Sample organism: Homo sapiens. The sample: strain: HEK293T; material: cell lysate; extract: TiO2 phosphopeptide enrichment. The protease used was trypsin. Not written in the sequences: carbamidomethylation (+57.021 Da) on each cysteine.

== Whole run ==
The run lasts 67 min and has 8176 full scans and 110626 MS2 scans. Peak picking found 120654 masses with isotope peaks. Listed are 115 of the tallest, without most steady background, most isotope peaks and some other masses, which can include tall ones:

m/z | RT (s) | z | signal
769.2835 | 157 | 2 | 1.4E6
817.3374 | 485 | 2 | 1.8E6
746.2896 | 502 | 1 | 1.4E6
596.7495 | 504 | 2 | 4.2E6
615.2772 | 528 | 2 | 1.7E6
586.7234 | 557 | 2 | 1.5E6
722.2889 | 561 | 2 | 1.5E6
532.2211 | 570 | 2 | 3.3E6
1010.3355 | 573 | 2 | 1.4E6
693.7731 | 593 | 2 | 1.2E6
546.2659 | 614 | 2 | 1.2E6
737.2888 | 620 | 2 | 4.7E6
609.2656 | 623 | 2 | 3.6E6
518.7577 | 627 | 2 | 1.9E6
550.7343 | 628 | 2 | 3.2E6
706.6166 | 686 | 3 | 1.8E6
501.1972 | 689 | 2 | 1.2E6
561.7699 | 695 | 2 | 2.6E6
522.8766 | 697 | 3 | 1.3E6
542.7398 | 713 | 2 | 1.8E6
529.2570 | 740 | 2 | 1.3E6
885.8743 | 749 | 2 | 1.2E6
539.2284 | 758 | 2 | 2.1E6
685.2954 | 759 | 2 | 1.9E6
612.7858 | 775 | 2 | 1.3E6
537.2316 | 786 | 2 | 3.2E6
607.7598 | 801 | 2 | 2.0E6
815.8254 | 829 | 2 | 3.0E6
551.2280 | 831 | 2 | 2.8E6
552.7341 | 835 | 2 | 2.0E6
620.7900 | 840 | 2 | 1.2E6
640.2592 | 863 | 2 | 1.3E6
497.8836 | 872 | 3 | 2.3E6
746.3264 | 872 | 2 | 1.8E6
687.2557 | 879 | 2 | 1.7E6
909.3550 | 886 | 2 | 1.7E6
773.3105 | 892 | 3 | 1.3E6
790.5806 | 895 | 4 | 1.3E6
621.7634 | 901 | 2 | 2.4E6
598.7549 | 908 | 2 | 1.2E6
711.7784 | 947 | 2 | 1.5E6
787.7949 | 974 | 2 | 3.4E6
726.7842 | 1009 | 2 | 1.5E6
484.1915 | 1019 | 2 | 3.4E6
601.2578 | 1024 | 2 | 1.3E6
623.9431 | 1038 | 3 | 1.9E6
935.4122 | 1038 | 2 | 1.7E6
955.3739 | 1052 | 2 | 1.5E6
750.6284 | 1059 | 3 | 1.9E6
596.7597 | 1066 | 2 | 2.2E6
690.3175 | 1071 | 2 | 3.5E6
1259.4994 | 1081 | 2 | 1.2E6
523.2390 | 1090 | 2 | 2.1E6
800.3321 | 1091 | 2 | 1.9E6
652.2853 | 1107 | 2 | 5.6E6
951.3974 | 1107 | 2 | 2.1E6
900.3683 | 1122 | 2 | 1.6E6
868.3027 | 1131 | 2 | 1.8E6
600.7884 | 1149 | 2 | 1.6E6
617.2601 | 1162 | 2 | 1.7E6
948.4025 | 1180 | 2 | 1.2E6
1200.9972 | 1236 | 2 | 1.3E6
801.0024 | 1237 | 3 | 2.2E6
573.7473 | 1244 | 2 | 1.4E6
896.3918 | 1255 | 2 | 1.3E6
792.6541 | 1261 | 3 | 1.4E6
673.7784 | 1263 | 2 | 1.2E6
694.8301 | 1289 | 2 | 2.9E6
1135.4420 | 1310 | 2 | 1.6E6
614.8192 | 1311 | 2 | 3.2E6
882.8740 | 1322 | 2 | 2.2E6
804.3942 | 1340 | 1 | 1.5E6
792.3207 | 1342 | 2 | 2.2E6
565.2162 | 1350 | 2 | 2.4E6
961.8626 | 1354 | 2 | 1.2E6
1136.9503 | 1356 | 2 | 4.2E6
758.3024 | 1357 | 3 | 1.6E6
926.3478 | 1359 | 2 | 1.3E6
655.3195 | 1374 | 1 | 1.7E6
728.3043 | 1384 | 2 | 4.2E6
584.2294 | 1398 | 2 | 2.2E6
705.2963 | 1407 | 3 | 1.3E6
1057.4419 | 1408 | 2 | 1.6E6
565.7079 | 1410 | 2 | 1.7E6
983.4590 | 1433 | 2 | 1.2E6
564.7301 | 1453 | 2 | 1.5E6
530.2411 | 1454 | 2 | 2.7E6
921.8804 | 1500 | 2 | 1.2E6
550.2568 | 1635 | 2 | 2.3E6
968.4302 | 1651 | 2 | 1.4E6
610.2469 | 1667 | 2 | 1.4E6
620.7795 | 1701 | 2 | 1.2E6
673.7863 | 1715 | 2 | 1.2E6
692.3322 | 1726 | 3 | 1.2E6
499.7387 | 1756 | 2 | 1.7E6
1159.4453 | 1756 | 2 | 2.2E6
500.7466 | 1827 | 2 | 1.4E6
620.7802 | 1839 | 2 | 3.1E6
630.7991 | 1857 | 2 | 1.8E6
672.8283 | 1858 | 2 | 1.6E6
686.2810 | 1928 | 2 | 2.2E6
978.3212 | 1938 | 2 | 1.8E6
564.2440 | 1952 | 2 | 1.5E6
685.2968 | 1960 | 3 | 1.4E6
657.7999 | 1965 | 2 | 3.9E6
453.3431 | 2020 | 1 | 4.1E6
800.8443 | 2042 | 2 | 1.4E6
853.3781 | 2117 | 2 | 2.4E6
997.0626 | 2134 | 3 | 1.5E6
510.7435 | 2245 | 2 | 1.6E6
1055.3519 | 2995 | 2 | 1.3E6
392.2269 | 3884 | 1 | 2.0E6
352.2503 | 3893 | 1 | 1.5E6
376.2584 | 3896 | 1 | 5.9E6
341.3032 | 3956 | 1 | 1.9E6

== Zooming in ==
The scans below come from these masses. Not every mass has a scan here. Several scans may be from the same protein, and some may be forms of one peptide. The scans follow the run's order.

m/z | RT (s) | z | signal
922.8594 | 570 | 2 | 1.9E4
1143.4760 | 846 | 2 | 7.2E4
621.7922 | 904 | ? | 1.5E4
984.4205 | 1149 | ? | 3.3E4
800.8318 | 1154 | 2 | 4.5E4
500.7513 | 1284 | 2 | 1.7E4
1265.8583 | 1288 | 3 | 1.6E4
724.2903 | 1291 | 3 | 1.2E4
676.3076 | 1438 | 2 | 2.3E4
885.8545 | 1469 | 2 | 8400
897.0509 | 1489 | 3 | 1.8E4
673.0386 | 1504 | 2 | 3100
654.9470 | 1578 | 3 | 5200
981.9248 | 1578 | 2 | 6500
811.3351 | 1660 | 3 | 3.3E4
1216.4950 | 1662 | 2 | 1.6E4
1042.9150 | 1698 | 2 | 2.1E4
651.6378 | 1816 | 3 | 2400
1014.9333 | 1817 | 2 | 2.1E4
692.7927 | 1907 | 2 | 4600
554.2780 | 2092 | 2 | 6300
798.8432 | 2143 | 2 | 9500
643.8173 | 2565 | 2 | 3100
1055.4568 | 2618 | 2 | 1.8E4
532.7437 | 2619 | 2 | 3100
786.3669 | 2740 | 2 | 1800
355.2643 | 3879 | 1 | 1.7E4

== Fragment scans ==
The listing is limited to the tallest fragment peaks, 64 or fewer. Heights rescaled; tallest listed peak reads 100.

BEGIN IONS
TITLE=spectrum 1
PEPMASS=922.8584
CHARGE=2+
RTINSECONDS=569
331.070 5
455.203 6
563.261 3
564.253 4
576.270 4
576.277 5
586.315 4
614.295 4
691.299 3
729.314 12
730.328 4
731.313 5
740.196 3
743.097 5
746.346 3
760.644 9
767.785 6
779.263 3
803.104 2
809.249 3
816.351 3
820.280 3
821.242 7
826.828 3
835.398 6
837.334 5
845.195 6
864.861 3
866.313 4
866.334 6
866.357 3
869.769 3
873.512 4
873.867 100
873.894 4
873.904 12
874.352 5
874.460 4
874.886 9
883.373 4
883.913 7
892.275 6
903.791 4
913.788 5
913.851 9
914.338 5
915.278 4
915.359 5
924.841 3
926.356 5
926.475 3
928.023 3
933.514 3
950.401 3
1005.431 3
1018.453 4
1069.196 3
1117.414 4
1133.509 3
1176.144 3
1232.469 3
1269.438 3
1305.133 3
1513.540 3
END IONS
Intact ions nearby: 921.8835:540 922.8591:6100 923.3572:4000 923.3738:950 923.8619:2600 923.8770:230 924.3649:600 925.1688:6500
Best hit: GDRGEVDSNGS(+79.97)DGGEASR
Reliability: 75%
Alternative assignments: GDRGEVDS(+79.97)NGSDGGEASR (10%)
Localization is not certain.
Matched peaks, assuming the first: y6 (576.270) | y7 (691.299) | b6 (614.295) | b7 (729.314) | b8 (816.351) | b12 (1269.438) | precursor-H3PO4 2+ (873.867) | precursor-H2O 2+ (913.851) | precursor-NH3 2+ (914.338)

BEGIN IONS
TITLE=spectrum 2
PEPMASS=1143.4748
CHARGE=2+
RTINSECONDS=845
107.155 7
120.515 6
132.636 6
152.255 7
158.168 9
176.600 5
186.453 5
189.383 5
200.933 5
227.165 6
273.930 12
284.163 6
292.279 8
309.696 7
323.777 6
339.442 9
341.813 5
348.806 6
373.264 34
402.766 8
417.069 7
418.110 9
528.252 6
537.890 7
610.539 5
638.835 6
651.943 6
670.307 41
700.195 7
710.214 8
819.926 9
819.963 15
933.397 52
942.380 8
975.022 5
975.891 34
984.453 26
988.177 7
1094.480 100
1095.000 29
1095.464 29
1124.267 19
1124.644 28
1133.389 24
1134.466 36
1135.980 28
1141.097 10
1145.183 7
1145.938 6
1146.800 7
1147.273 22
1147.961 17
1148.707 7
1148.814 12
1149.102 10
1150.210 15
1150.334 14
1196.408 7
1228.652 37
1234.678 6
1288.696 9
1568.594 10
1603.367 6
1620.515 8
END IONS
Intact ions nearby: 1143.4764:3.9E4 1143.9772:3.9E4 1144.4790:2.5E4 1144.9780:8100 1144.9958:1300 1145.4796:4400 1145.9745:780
Best hit: unidentified

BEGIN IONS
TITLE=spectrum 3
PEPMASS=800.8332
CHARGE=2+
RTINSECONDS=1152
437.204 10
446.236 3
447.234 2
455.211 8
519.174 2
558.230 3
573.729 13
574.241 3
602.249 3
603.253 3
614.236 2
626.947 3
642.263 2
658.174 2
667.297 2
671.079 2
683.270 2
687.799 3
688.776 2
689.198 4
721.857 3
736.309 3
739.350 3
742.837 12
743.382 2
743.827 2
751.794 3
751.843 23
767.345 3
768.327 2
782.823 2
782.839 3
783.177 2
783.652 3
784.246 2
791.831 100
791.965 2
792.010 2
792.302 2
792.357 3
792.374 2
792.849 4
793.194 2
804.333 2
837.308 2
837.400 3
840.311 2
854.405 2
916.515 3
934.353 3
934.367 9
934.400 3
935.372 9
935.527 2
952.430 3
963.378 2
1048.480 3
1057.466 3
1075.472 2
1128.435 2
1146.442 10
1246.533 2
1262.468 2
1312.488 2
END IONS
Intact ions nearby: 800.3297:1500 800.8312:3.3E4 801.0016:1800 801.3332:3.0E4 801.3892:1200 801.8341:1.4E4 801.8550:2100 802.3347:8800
Best hit: EPLDPDPSHSPS(+79.97)DK
Reliability: 60%
Alternative assignments: EPLDPDPSHS(+79.97)PSDK (25%); EPLDPDPS(+79.97)HSPSDK (5%)
Localization is not certain.
Matched peaks, assuming the first: y7 (837.308) | y8 (934.367) | y10 (1146.442) | y10 2+ (573.729) | y13 2+ (736.309) | b4 (455.211) | b6 (667.297) | b10 (1075.472) | y7-H3PO4 (739.350) | y10-H3PO4 (1048.480) | y10-H2O (1128.435) | b4-H2O (437.204) | b10-H2O (1057.466) | precursor-H3PO4 2+ (751.843) | precursor-H2O 2+ (791.831) | precursor-NH3 2+ (792.302) | y8 13C (935.372)

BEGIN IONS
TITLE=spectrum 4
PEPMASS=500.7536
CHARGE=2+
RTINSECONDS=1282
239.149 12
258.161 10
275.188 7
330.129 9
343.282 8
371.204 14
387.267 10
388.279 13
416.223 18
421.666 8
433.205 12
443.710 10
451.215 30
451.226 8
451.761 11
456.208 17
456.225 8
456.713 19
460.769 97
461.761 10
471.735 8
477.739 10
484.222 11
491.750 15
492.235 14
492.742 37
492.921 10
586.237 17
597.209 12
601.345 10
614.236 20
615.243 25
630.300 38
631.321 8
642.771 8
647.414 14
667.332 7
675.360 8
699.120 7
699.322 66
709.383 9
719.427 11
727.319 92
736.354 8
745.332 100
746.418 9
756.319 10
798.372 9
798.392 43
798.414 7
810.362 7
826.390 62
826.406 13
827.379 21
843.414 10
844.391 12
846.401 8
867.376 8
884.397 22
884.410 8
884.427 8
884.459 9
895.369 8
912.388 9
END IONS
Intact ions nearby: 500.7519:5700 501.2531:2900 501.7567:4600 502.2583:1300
Best hit: VRDY(+79.97)LVR
Reliability: 99%
Matched peaks: y3 (387.267) | y4 (630.300) | y5 (745.332) | y6 2+ (451.215) | b3 (371.204) | b4 (614.236) | b5 (727.319) | b6 (826.390) | y6-NH3 (884.397) | b2-NH3 (239.149) | b4-NH3 (597.209) | a4 (586.237) | a5 (699.322) | a6 (798.392) | precursor-H3PO4 2+ (451.761) | precursor-H2O 2+ (491.750) | precursor-NH3 2+ (492.235)

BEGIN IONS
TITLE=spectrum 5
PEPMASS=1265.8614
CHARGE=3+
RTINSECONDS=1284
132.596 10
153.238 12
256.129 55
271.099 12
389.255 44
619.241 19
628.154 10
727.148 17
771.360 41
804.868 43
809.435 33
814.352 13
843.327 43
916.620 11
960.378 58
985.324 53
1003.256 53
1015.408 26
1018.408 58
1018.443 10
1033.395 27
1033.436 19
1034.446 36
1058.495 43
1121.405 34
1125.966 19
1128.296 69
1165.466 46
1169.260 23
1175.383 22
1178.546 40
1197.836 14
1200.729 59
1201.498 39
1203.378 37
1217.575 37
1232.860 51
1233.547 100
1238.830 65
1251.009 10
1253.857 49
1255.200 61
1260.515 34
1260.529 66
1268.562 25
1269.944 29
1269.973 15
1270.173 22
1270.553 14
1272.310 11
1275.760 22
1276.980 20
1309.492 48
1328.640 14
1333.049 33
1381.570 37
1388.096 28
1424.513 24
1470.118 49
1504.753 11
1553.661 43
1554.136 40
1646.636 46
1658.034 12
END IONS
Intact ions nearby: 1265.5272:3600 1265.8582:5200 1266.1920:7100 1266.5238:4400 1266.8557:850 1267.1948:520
Best hit: EASDGTGASQEPPTTDSQEAQSPGHSS(+79.97)AGQEGEDTLR via the M+1 peak
Reliability: 15%
Alternative assignments: EASDGTGASQEPPTTDSQEAQS(+79.97)PGHSSAGQEGEDTLR via the M+1 peak (15%); EASDGTGASQEPPTTDSQEAQSPGHS(+79.97)SAGQEGEDTLR via the M+1 peak (10%)
Localization is not certain.
Matched peaks, assuming the first: y3 (389.255) | y19 2+ (1018.408) | y21 2+ (1125.966) | y25 2+ (1333.049) | y26 2+ (1381.570) | y29 2+ (1553.661) | b11 (1033.395) | y10-NH3 (1058.495) | b11-H2O (1015.408) | precursor-H3PO4 3+ (1232.860)

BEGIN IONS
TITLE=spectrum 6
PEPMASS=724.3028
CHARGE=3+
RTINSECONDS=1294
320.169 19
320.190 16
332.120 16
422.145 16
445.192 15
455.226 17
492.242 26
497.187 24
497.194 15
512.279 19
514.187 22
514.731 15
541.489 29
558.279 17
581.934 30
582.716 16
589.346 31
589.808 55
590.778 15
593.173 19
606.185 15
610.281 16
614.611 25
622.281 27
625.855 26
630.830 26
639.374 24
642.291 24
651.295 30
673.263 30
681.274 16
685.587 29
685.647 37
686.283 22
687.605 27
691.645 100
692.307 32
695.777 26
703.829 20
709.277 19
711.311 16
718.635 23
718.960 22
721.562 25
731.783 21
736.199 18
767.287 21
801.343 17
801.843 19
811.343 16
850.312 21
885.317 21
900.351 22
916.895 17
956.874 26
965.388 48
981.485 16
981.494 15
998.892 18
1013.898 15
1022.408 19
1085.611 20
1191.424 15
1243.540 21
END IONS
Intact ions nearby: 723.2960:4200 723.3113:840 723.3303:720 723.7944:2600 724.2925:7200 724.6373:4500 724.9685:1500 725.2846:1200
Best hit: KNPDDY(+79.97)T(+79.97)PVNIDGAHAQR
Reliability: 90%
Matched peaks: y6 2+ (320.169) | y9 (981.485) | y13 2+ (801.343) | b4 (455.226) | b11 2+ (709.277) | b17 2+ (998.892) | y12-H3PO4 2+ (630.830) | b8-H3PO4 2+ (497.187) | precursor-H3PO4 3+ (691.645) | precursor-NH3 3+ (718.635) | y13 2+ 13C (801.843)

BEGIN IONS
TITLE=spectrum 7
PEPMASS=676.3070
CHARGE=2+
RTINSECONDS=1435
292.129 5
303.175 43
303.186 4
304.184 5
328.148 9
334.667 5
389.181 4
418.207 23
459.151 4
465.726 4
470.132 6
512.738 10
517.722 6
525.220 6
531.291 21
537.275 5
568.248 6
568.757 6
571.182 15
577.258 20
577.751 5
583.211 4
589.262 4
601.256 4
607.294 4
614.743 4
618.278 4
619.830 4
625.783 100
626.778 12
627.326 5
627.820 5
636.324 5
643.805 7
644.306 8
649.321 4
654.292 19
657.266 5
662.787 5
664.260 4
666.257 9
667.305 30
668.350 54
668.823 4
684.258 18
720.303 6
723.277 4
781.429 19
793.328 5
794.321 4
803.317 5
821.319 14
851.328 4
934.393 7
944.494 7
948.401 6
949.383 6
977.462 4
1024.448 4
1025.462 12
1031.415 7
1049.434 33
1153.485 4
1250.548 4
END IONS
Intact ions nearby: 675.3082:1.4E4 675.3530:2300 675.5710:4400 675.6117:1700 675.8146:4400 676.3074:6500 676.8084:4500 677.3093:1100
Best hit: TPEY(+79.97)LHIDQR
Reliability: 99%
Matched peaks: y2 (303.175) | y3 (418.207) | y4 (531.291) | y5 (668.350) | y6 (781.429) | y7 (1024.448) | y7 2+ (512.738) | y8 (1153.485) | y8 2+ (577.258) | y9 (1250.548) | y9 2+ (625.783) | b3 (328.148) | b4 (571.182) | b5 (684.258) | b6 (821.319) | b7 (934.393) | b8 (1049.434) | b8 2+ (525.220) | y8-H2O 2+ (568.248) | b5-H2O (666.257) | b6-H2O (803.317) | b8-H2O (1031.415) | a6 (793.328) | precursor-H3PO4 2+ (627.326) | precursor-H2O 2+ (667.305) | int PEY(+79.97) (470.132)

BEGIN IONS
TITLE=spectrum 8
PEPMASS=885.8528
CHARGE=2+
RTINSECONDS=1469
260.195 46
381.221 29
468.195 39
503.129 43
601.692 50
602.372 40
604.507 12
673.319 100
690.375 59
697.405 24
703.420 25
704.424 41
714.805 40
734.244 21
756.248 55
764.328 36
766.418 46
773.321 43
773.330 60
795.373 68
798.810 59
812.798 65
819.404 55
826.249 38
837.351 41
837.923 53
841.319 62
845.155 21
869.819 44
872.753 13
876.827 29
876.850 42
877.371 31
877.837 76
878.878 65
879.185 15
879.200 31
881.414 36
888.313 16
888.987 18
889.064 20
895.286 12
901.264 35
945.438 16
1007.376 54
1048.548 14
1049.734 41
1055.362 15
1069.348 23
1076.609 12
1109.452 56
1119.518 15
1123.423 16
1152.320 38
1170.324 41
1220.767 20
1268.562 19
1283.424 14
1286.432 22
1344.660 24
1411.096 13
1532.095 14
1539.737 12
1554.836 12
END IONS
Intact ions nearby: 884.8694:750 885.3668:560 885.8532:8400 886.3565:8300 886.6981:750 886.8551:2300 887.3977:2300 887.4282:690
Best hit: VY(+79.97)CGHEY(+79.97)TINNLK
Reliability: 99%
Matched peaks: y2 (260.195) | y7 (945.438) | y10 (1268.562) | y11 2+ (714.805) | b3 (503.129) | b6 (826.249) | b8 (1170.324) | b9 (1283.424) | b11 2+ (756.248) | b12 2+ (812.798) | b8-H2O (1152.320) | precursor-H2O 2+ (876.850)

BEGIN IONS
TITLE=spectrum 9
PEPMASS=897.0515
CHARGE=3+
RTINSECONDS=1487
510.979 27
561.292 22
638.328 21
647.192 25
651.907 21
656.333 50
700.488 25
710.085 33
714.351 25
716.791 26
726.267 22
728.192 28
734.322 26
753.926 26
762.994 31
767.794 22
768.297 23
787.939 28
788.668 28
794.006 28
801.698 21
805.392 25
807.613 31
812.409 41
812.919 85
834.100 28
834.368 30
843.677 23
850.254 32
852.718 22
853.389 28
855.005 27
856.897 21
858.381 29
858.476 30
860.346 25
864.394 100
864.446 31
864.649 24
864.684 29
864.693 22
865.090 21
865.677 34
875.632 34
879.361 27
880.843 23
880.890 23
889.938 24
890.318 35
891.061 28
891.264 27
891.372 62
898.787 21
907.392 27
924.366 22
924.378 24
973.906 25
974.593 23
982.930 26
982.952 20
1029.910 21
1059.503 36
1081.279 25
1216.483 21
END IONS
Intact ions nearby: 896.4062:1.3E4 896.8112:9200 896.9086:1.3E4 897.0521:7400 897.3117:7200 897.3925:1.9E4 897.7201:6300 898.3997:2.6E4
Best hit: TRS(+79.97)WDSSS(+79.97)PVDRPEPEAASPTTR
Reliability: 35%
Alternative assignments: TRSWDS(+79.97)SS(+79.97)PVDRPEPEAASPTTR (15%); TRS(+79.97)WDSS(+79.97)SPVDRPEPEAASPTTR (10%); T(+79.97)RSWDSSS(+79.97)PVDRPEPEAASPTTR (5%)
Localization is not certain.
Matched peaks, assuming the first: y5 (561.292) | y12 2+ (656.333) | y21 2+ (1216.483) | b5 (726.267) | b12 2+ (767.794) | b14 2+ (880.843) | y17-H3PO4 2+ (889.938) | precursor-H3PO4 3+ (864.394) | precursor-H2O 3+ (891.061) | precursor-NH3 3+ (891.372) | b12 2+ 13C (768.297)

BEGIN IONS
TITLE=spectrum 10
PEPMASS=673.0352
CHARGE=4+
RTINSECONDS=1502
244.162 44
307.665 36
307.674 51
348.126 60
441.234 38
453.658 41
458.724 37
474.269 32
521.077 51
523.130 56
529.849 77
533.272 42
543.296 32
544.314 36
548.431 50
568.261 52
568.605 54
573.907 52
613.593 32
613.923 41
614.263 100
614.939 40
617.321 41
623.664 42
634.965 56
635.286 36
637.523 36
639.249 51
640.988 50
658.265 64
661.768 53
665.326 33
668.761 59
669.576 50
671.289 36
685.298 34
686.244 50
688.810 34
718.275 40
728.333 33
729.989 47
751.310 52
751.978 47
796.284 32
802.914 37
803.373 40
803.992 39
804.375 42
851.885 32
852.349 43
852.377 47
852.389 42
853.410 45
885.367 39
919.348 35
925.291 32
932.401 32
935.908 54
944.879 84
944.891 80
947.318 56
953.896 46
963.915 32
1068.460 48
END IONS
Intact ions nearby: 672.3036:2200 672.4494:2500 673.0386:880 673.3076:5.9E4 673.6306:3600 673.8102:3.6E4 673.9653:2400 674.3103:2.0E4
Best hit: TRSWDSSS(+79.97)PVDRPEPEAAS(+79.97)PTTR
Reliability: 45%
Alternative assignments: TRSWDS(+79.97)SSPVDRPEPEAAS(+79.97)PTTR (15%); TRSWDSS(+79.97)SPVDRPEPEAAS(+79.97)PTTR (10%); TRS(+79.97)WDSSSPVDRPEPEAAS(+79.97)PTTR (5%)
Localization is not certain.
Matched peaks, assuming the first: y4 (474.269) | y14 2+ (803.373) | y15 2+ (851.885) | y15 3+ (568.261) | b16 2+ (953.896) | y5-H3PO4 (543.296) | y6-H3PO4 2+ (307.665) | y15-H3PO4 2+ (802.914) | b16-H2O 2+ (944.891) | y15 2+ 13C (852.389)

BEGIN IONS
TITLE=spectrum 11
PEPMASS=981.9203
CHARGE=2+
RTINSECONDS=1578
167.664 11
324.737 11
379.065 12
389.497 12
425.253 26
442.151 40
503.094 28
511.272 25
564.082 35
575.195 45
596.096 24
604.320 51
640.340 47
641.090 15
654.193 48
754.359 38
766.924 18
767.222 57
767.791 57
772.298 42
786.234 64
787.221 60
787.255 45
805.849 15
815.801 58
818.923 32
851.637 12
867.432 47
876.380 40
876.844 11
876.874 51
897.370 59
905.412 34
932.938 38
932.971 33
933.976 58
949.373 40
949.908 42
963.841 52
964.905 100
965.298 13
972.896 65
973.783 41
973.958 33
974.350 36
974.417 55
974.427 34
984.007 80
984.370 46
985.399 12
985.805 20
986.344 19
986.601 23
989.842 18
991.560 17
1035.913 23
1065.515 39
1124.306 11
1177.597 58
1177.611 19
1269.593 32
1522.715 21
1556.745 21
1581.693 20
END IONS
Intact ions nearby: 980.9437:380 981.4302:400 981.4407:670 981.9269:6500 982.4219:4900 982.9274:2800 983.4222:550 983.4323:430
Best hit: NPDDY(+79.97)TPVNIDGAHAQR
Reliability: 90%
Matched peaks: y4 (511.272) | y7 (754.359) | y8 (867.432) | y11 (1177.611) | y15 2+ (876.380) | b4 (442.151) | b6 (786.234) | precursor-H3PO4 2+ (932.938) | y15 2+ 13C (876.874)

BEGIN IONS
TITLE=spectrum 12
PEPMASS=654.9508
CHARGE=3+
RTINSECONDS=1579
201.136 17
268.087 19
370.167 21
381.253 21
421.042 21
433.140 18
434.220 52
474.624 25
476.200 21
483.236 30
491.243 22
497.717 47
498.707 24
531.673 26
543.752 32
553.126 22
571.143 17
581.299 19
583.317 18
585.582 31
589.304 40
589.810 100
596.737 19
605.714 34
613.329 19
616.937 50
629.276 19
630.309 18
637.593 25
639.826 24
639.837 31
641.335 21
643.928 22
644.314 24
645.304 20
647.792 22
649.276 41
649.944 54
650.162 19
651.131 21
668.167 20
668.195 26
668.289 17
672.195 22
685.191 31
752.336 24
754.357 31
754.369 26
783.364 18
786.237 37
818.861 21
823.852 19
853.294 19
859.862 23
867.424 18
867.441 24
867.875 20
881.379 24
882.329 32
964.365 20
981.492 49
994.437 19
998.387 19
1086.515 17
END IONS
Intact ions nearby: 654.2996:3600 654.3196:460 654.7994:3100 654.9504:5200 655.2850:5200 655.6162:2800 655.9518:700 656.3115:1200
Same neutral mass as scan 11, in a different charge state and at about the same time. The peaks in common include that scan's b6, y7 and y8.
Best hit: NPDDY(+79.97)TPVNIDGAHAQR
Reliability: 90%
Matched peaks: y7 (754.357) | y8 (867.441) | y8 2+ (434.220) | y9 (981.492) | y9 2+ (491.243) | y11 2+ (589.304) | y12 2+ (639.826) | y14 2+ (818.861) | y16 3+ (616.937) | b5 (685.191) | b6 (786.237) | y13-H2O 2+ (752.336) | y15-NH3 2+ (867.875) | b5-NH3 (668.167) | precursor-NH3 3+ (649.276) | int PDDY(+79.97) (571.143)

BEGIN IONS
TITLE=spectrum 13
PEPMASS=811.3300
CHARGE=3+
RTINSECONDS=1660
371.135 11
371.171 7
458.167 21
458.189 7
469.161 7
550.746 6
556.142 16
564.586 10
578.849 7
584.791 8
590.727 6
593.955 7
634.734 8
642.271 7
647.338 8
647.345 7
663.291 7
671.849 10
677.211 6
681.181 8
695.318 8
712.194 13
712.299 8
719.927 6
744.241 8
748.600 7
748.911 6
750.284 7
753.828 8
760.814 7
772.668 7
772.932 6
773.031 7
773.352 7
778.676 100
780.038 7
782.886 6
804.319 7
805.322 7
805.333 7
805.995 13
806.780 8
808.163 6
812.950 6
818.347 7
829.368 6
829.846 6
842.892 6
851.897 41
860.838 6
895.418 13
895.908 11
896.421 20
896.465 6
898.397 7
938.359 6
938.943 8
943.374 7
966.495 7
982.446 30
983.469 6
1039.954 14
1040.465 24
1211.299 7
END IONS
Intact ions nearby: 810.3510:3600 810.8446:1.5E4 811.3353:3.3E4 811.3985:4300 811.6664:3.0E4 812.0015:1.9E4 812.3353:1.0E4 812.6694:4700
Best hit: S(+79.97)WDSSSPVDRPEPEAAS(+79.97)PTTR
Reliability: 85%
Alternative assignments: S(+79.97)WDSSSPVDRPEPEAASPT(+79.97)TR (10%); S(+79.97)WDSSSPVDRPEPEAASPTT(+79.97)R (5%)
Localization is not certain.
Matched peaks, assuming the first: y6 (712.299) | y13 2+ (753.828) | y15 2+ (851.897) | y16 2+ (895.418) | y17 2+ (938.943) | y18 2+ (982.446) | y19 2+ (1039.954) | b4 (556.142) | b13 2+ (760.814) | b15 2+ (860.838) | y12-H3PO4 2+ (647.338) | y15-H2O 2+ (842.892) | b3-H3PO4 (371.135) | b4-H3PO4 (458.167) | b6-H2O (712.194) | b9-H3PO4 (943.374) | b10-NH3 2+ (590.727) | b12-H3PO4 2+ (663.291) | precursor-H3PO4 3+ (778.676) | precursor-H2O 3+ (805.333) | y19 2+ 13C (1040.465)

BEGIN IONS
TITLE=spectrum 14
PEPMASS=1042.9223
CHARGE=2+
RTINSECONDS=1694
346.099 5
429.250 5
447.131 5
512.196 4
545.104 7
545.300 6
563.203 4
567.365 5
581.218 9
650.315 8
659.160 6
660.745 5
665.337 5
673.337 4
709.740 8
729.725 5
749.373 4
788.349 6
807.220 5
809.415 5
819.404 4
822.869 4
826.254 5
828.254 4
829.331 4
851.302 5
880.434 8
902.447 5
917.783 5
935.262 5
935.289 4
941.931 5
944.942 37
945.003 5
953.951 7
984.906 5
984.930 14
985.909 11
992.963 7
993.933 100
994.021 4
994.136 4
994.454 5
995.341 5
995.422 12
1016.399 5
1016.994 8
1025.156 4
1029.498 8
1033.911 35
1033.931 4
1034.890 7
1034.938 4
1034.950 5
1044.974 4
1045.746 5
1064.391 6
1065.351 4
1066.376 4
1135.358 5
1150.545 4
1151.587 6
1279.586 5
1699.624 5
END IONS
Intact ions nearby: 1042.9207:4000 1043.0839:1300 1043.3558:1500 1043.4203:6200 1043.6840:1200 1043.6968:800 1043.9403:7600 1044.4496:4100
Best hit: S(+79.97)RTSS(+79.97)FTEQLDEGTPNR
Reliability: 30%
Alternative assignments: S(+79.97)RTS(+79.97)SFTEQLDEGTPNR (20%); SRTS(+79.97)S(+79.97)FTEQLDEGTPNR (15%); S(+79.97)RT(+79.97)SSFTEQLDEGTPNR (10%)
Localization is not certain.
Matched peaks, assuming the first: y6 (673.337) | y7 (788.349) | y9 (1029.498) | b4 (512.196) | b6 (826.254) | b14 (1699.624) | b5-H3PO4 (581.218) | b7-H3PO4 (829.331) | precursor-H3PO4 2+ (993.933) | precursor-H2O 2+ (1033.911)

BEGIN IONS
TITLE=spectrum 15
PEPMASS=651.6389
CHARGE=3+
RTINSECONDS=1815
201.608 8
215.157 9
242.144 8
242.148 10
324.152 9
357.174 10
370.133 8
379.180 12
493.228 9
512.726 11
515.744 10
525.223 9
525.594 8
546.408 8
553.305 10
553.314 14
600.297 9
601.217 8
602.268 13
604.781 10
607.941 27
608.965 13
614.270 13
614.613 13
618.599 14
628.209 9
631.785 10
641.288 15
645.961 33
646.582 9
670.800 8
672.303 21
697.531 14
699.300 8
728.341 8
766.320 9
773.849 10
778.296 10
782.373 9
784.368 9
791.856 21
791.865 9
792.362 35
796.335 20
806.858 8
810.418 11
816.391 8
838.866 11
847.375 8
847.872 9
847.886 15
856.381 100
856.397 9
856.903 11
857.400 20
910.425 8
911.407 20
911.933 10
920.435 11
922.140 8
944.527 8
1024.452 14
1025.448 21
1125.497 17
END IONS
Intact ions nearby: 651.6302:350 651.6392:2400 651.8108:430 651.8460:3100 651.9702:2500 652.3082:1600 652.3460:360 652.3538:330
Best hit: LQEELNTTDLY(+79.97)SYRK
Reliability: 85%
Alternative assignments: LQEELNTTDLYSY(+79.97)RK (10%)
Localization is not certain.
Matched peaks, assuming the first: y4 (553.314) | y5 (796.335) | y7 (1024.452) | y7 2+ (512.726) | y8 (1125.497) | y10 2+ (670.800) | y12 2+ (791.865) | y13 2+ (856.381) | b2 (242.148) | y9-H2O 2+ (604.781) | y13-H2O 2+ (847.375) | y13-NH3 2+ (847.872) | y14-H2O 2+ (911.407) | precursor-NH3 3+ (645.961) | int ELN (357.174)

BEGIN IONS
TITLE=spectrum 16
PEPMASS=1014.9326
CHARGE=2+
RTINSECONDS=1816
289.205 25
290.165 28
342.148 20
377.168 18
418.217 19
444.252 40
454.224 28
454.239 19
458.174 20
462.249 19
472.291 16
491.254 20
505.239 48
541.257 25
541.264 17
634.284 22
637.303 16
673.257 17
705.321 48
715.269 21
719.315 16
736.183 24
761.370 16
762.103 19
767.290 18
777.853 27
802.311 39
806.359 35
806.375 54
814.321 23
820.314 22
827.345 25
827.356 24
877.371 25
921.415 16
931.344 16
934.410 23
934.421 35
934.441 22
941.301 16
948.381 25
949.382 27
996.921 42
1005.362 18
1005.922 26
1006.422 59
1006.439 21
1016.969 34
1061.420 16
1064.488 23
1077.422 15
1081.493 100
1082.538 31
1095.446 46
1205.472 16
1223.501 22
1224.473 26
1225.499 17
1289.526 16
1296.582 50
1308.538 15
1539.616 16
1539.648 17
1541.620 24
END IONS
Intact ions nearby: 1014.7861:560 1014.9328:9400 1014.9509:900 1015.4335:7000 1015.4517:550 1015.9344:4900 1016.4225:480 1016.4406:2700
Best hit: STSTLY(+79.97)SQFQTAESENR
Reliability: 99%
Matched peaks: y4 (505.239) | y5 (634.284) | y6 (705.321) | y7 (806.359) | y8 (934.421) | y9 (1081.493) | y9 2+ (541.257) | y11 (1296.582) | y12 (1539.616) | y14 2+ (877.371) | b4 (377.168) | b7 (820.314) | b8 (948.381) | b9 (1095.446) | b10 (1223.501) | b6-H2O (715.269) | b7-H2O (802.311) | b8-NH3 (931.344) | b9-H2O (1077.422) | b10-H2O (1205.472) | precursor-H2O 2+ (1005.922) | precursor-NH3 2+ (1006.422) | b8 13C (949.382)

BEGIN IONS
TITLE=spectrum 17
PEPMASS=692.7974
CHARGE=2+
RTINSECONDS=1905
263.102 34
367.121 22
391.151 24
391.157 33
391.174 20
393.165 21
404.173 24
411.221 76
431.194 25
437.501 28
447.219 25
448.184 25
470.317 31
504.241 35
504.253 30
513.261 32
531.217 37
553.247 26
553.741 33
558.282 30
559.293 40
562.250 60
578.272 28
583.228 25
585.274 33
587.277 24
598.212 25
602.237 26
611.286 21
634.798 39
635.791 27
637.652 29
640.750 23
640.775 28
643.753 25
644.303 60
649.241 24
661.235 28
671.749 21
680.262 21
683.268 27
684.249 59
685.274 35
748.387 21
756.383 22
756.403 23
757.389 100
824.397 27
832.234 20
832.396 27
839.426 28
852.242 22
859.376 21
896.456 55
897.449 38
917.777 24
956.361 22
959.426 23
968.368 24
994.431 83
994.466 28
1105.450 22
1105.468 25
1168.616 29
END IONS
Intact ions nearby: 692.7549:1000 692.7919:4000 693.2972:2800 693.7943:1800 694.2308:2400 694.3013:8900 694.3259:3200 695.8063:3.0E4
Best hit: DFQGT(+79.97)PTFTYK
Reliability: 99%
Matched peaks: y3 (411.221) | y4 (558.282) | y6 (756.383) | y8 (994.431) | b2 (263.102) | b3 (391.157) | b4 (448.184) | y7-H3PO4 (839.426) | y8-H3PO4 (896.456) | y9-NH3 (1105.468) | b5-H3PO4 (531.217) | b8-H2O (956.361) | int PTFT (447.219)

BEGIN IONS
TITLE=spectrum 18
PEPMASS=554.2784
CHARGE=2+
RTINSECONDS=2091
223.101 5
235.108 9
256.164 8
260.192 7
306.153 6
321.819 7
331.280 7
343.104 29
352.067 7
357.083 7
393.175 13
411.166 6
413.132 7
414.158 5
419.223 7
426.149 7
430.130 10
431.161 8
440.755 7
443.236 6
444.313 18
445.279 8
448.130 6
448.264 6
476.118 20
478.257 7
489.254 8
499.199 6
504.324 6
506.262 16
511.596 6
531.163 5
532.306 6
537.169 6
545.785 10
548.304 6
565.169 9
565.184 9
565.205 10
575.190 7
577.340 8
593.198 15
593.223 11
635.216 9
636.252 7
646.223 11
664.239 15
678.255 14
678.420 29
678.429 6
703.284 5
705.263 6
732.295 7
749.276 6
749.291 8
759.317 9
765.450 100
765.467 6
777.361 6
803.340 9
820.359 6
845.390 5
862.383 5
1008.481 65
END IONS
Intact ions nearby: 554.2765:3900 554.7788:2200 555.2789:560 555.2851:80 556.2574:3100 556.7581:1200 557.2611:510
Best hit: VY(+79.97)SYALALK
Reliability: 99%
Matched peaks: y2 (260.192) | y4 (444.313) | y6 (678.420) | y7 (765.450) | y8 (1008.481) | b2 (343.104) | b3 (430.130) | b4 (593.198) | b5 (664.239) | b4-H2O (575.190) | b5-H2O (646.223) | b6-H2O (759.317) | a4 (565.205) | int YA (235.108) | int ALA (256.164) | int Y(+79.97)SYA (565.169)

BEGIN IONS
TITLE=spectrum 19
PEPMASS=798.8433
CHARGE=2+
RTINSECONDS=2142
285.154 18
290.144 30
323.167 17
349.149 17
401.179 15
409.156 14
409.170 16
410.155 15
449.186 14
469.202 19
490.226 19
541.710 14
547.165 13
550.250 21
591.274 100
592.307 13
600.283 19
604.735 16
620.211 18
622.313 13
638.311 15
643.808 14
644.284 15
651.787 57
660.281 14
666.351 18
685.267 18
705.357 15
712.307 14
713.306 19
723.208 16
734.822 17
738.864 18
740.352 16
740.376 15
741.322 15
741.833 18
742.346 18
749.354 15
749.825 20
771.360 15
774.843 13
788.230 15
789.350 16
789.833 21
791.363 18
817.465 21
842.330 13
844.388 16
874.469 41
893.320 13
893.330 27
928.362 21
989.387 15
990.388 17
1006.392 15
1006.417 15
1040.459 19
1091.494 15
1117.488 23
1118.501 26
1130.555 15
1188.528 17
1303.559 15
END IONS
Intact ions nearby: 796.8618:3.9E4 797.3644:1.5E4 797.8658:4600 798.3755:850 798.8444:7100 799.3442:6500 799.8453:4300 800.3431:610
Best hit: MYNAY(+79.97)GLITAEDR
Reliability: 99%
Matched peaks: y2 (290.144) | y4 (490.226) | y5 (591.274) | y8 (874.469) | y9 (1117.488) | y10 (1188.528) | y11 2+ (651.787) | b3 (409.156) | b5 (723.208) | b7 (893.330) | b8 (1006.417) | y3-H2O (401.179) | y9-H2O 2+ (550.250) | b8-NH3 (989.387) | precursor-H2O 2+ (789.833) | int YNA (349.149) | b8-NH3 13C (990.388)

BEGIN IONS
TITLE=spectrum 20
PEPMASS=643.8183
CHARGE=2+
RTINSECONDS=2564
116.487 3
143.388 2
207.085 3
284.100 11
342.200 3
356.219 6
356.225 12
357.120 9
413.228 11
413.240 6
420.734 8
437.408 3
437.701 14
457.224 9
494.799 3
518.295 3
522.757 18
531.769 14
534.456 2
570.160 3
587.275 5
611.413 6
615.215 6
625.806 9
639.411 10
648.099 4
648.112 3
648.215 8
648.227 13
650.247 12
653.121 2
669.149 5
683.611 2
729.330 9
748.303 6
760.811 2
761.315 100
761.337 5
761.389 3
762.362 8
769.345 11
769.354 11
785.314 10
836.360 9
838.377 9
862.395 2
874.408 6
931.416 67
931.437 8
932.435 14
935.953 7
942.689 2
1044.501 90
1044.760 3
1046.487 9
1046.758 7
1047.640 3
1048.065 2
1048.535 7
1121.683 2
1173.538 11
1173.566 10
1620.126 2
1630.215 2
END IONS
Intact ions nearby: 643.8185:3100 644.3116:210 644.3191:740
Best hit: IELGLLY(+79.97)EEK
Reliability: 99%
Matched peaks: y4 (648.227) | y5 (761.315) | y6 (874.408) | y6 2+ (437.701) | y7 (931.416) | y8 (1044.501) | y8 2+ (522.757) | y9 (1173.538) | y9 2+ (587.275) | b3 (356.219) | b4 (413.240) | b6 (639.411) | a6 (611.413) | int LY(+79.97) (357.120)

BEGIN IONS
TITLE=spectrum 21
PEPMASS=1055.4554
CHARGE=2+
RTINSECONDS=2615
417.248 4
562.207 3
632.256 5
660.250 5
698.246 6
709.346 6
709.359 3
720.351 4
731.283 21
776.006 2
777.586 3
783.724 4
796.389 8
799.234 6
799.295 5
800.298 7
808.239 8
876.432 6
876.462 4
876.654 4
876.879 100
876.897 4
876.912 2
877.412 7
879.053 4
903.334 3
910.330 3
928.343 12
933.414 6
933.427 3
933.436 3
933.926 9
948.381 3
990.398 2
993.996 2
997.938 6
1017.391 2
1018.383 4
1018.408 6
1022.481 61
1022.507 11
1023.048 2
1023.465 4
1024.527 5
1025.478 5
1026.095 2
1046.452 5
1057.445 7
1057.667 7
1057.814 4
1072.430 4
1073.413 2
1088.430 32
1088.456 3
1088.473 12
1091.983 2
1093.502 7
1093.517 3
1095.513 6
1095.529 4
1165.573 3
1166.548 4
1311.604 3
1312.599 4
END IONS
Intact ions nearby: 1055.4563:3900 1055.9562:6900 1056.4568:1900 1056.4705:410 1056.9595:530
Best hit: DELPY(+79.97)TFAAPESYEELR
Reliability: 99%
Matched peaks: y3 (417.248) | y5 (709.346) | y6 (796.389) | y8 (1022.481) | y9 (1093.517) | y11 (1311.604) | y14 2+ (876.879) | y15 2+ (933.427) | y16 2+ (997.938) | b5 (698.246) | b6 (799.295) | b8 (1017.391) | b9 (1088.430) | b7-H2O (928.343) | precursor-H2O 2+ (1046.452) | int PY(+79.97)TFAA (731.283) | y11 13C (1312.599)

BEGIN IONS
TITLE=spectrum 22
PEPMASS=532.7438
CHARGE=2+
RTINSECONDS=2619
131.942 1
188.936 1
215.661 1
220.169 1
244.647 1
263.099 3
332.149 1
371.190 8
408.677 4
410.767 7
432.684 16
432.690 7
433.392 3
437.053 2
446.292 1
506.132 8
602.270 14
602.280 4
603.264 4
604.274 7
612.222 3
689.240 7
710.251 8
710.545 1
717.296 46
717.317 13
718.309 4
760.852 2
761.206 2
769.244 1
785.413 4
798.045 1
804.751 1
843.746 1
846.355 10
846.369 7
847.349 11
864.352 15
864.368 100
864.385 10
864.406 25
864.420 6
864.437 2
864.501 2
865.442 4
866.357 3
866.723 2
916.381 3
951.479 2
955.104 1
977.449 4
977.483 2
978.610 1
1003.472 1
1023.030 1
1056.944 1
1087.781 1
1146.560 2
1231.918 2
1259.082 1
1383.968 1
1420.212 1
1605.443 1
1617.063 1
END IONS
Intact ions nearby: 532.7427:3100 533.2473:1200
Best hit: SIFDY(+79.97)ALR
Reliability: 95%
Matched peaks: y4 (602.270) | y5 (717.296) | y6 (864.368) | y6 2+ (432.684) | y7 (977.449) | y6-H2O (846.355) | int FDY(+79.97) (506.132)

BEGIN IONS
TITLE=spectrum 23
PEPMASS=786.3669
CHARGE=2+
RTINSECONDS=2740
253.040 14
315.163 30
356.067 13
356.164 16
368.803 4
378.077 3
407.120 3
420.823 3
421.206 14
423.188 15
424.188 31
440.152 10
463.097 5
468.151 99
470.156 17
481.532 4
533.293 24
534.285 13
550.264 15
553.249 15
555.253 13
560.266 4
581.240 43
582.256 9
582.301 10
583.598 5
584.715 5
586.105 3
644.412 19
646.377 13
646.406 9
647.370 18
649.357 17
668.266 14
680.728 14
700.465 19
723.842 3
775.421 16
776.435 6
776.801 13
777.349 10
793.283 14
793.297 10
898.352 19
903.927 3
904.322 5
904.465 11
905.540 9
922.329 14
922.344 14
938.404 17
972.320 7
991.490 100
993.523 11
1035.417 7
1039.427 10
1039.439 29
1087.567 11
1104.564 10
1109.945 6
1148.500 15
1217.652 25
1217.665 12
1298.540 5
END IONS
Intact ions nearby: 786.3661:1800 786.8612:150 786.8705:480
Best hit: (-17.03)-QY(+79.97)IISEELISEGK
Reliability: 99%
Matched peaks: y5 (533.293) | y6 (646.377) | y7 (775.421) | y8 (904.465) | y9 (991.490) | y10 (1104.564) | y11 (1217.665) | b3 (468.151) | b4 (581.240) | b5 (668.266) | b8 (1039.439) | y3-H2O (315.163) | y10-NH3 (1087.567) | a3 (440.152)

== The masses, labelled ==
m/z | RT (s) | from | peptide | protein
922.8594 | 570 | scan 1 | GDRGEVDSNGS(+79.97)DGGEASR (site uncertain) | KDM3B
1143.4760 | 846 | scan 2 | unlabelled | -
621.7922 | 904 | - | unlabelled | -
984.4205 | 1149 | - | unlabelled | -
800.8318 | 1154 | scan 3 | EPLDPDPSHSPS(+79.97)DK (site uncertain) | TOR1AIP2
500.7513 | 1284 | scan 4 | VRDY(+79.97)LVR | GTPBP1
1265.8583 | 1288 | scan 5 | EASDGTGASQEPPTTDSQEAQSPGHSS(+79.97)AGQEGEDTLR via the M+1 peak (only a guess) | TOR1AIP2, if the peptide is right
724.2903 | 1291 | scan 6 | KNPDDY(+79.97)T(+79.97)PVNIDGAHAQR | VCPIP1
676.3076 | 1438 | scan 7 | TPEY(+79.97)LHIDQR | GTPBP1
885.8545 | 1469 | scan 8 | VY(+79.97)CGHEY(+79.97)TINNLK | HAGH
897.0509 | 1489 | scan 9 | TRS(+79.97)WDSSS(+79.97)PVDRPEPEAASPTTR (only a guess) | ZC3HC1, if the peptide is right
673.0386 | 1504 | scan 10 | TRSWDSSS(+79.97)PVDRPEPEAAS(+79.97)PTTR (only a guess) | ZC3HC1, if the peptide is right
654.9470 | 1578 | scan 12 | NPDDY(+79.97)TPVNIDGAHAQR | VCPIP1
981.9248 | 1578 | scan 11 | NPDDY(+79.97)TPVNIDGAHAQR | VCPIP1
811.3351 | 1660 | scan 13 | S(+79.97)WDSSSPVDRPEPEAAS(+79.97)PTTR (site uncertain) | ZC3HC1
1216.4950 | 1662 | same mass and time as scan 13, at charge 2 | S(+79.97)WDSSSPVDRPEPEAAS(+79.97)PTTR (site uncertain) | ZC3HC1
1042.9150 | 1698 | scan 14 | S(+79.97)RTSS(+79.97)FTEQLDEGTPNR (only a guess) | GOLGA4, if the peptide is right
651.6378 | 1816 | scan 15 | LQEELNTTDLY(+79.97)SYRK (site uncertain) | THADA
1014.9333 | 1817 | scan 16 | STSTLY(+79.97)SQFQTAESENR | SBF1
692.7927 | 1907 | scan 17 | DFQGT(+79.97)PTFTYK | STXBP2
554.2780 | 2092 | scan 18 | VY(+79.97)SYALALK | NUDT5
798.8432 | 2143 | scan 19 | MYNAY(+79.97)GLITAEDR | KDM3B
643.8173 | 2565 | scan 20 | IELGLLY(+79.97)EEK | SBF1
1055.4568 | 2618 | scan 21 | DELPY(+79.97)TFAAPESYEELR | NOP14
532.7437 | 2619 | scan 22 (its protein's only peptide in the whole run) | SIFDY(+79.97)ALR | PIK3R4 (rests on one peptide)
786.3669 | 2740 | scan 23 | (-17.03)-QY(+79.97)IISEELISEGK | NUDT5
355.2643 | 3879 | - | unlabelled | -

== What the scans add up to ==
- Scans 1 and 19: 2 peptides of Lysine-specific demethylase 3B (KDM3B, Q7LBC6). These scans cover residues 304-321 and 1540-1552 of its 1761 residues.
- Scans 4 and 7: 2 peptides of GTP-binding protein 1 (GTPBP1, O00178). These scans cover residues 144-150 and 547-556 of its 669 residues.
- Scans 6, 11 and 12: 2 peptides of Deubiquitinating protein VCPIP1 (VCPIP1, Q96JH7). These scans cover residues 658-675 of its 1222 residues.
- Scans 16 and 20: 2 peptides of Myotubularin-related protein 5 (SBF1, O95248). These scans cover residues 1533-1542 and 1747-1763 of its 1868 residues.
- Scans 18 and 23: 2 peptides of ADP-sugar pyrophosphatase (NUDT5, Q9UKK9). These scans cover residues 15-27 and 197-205 of its 219 residues.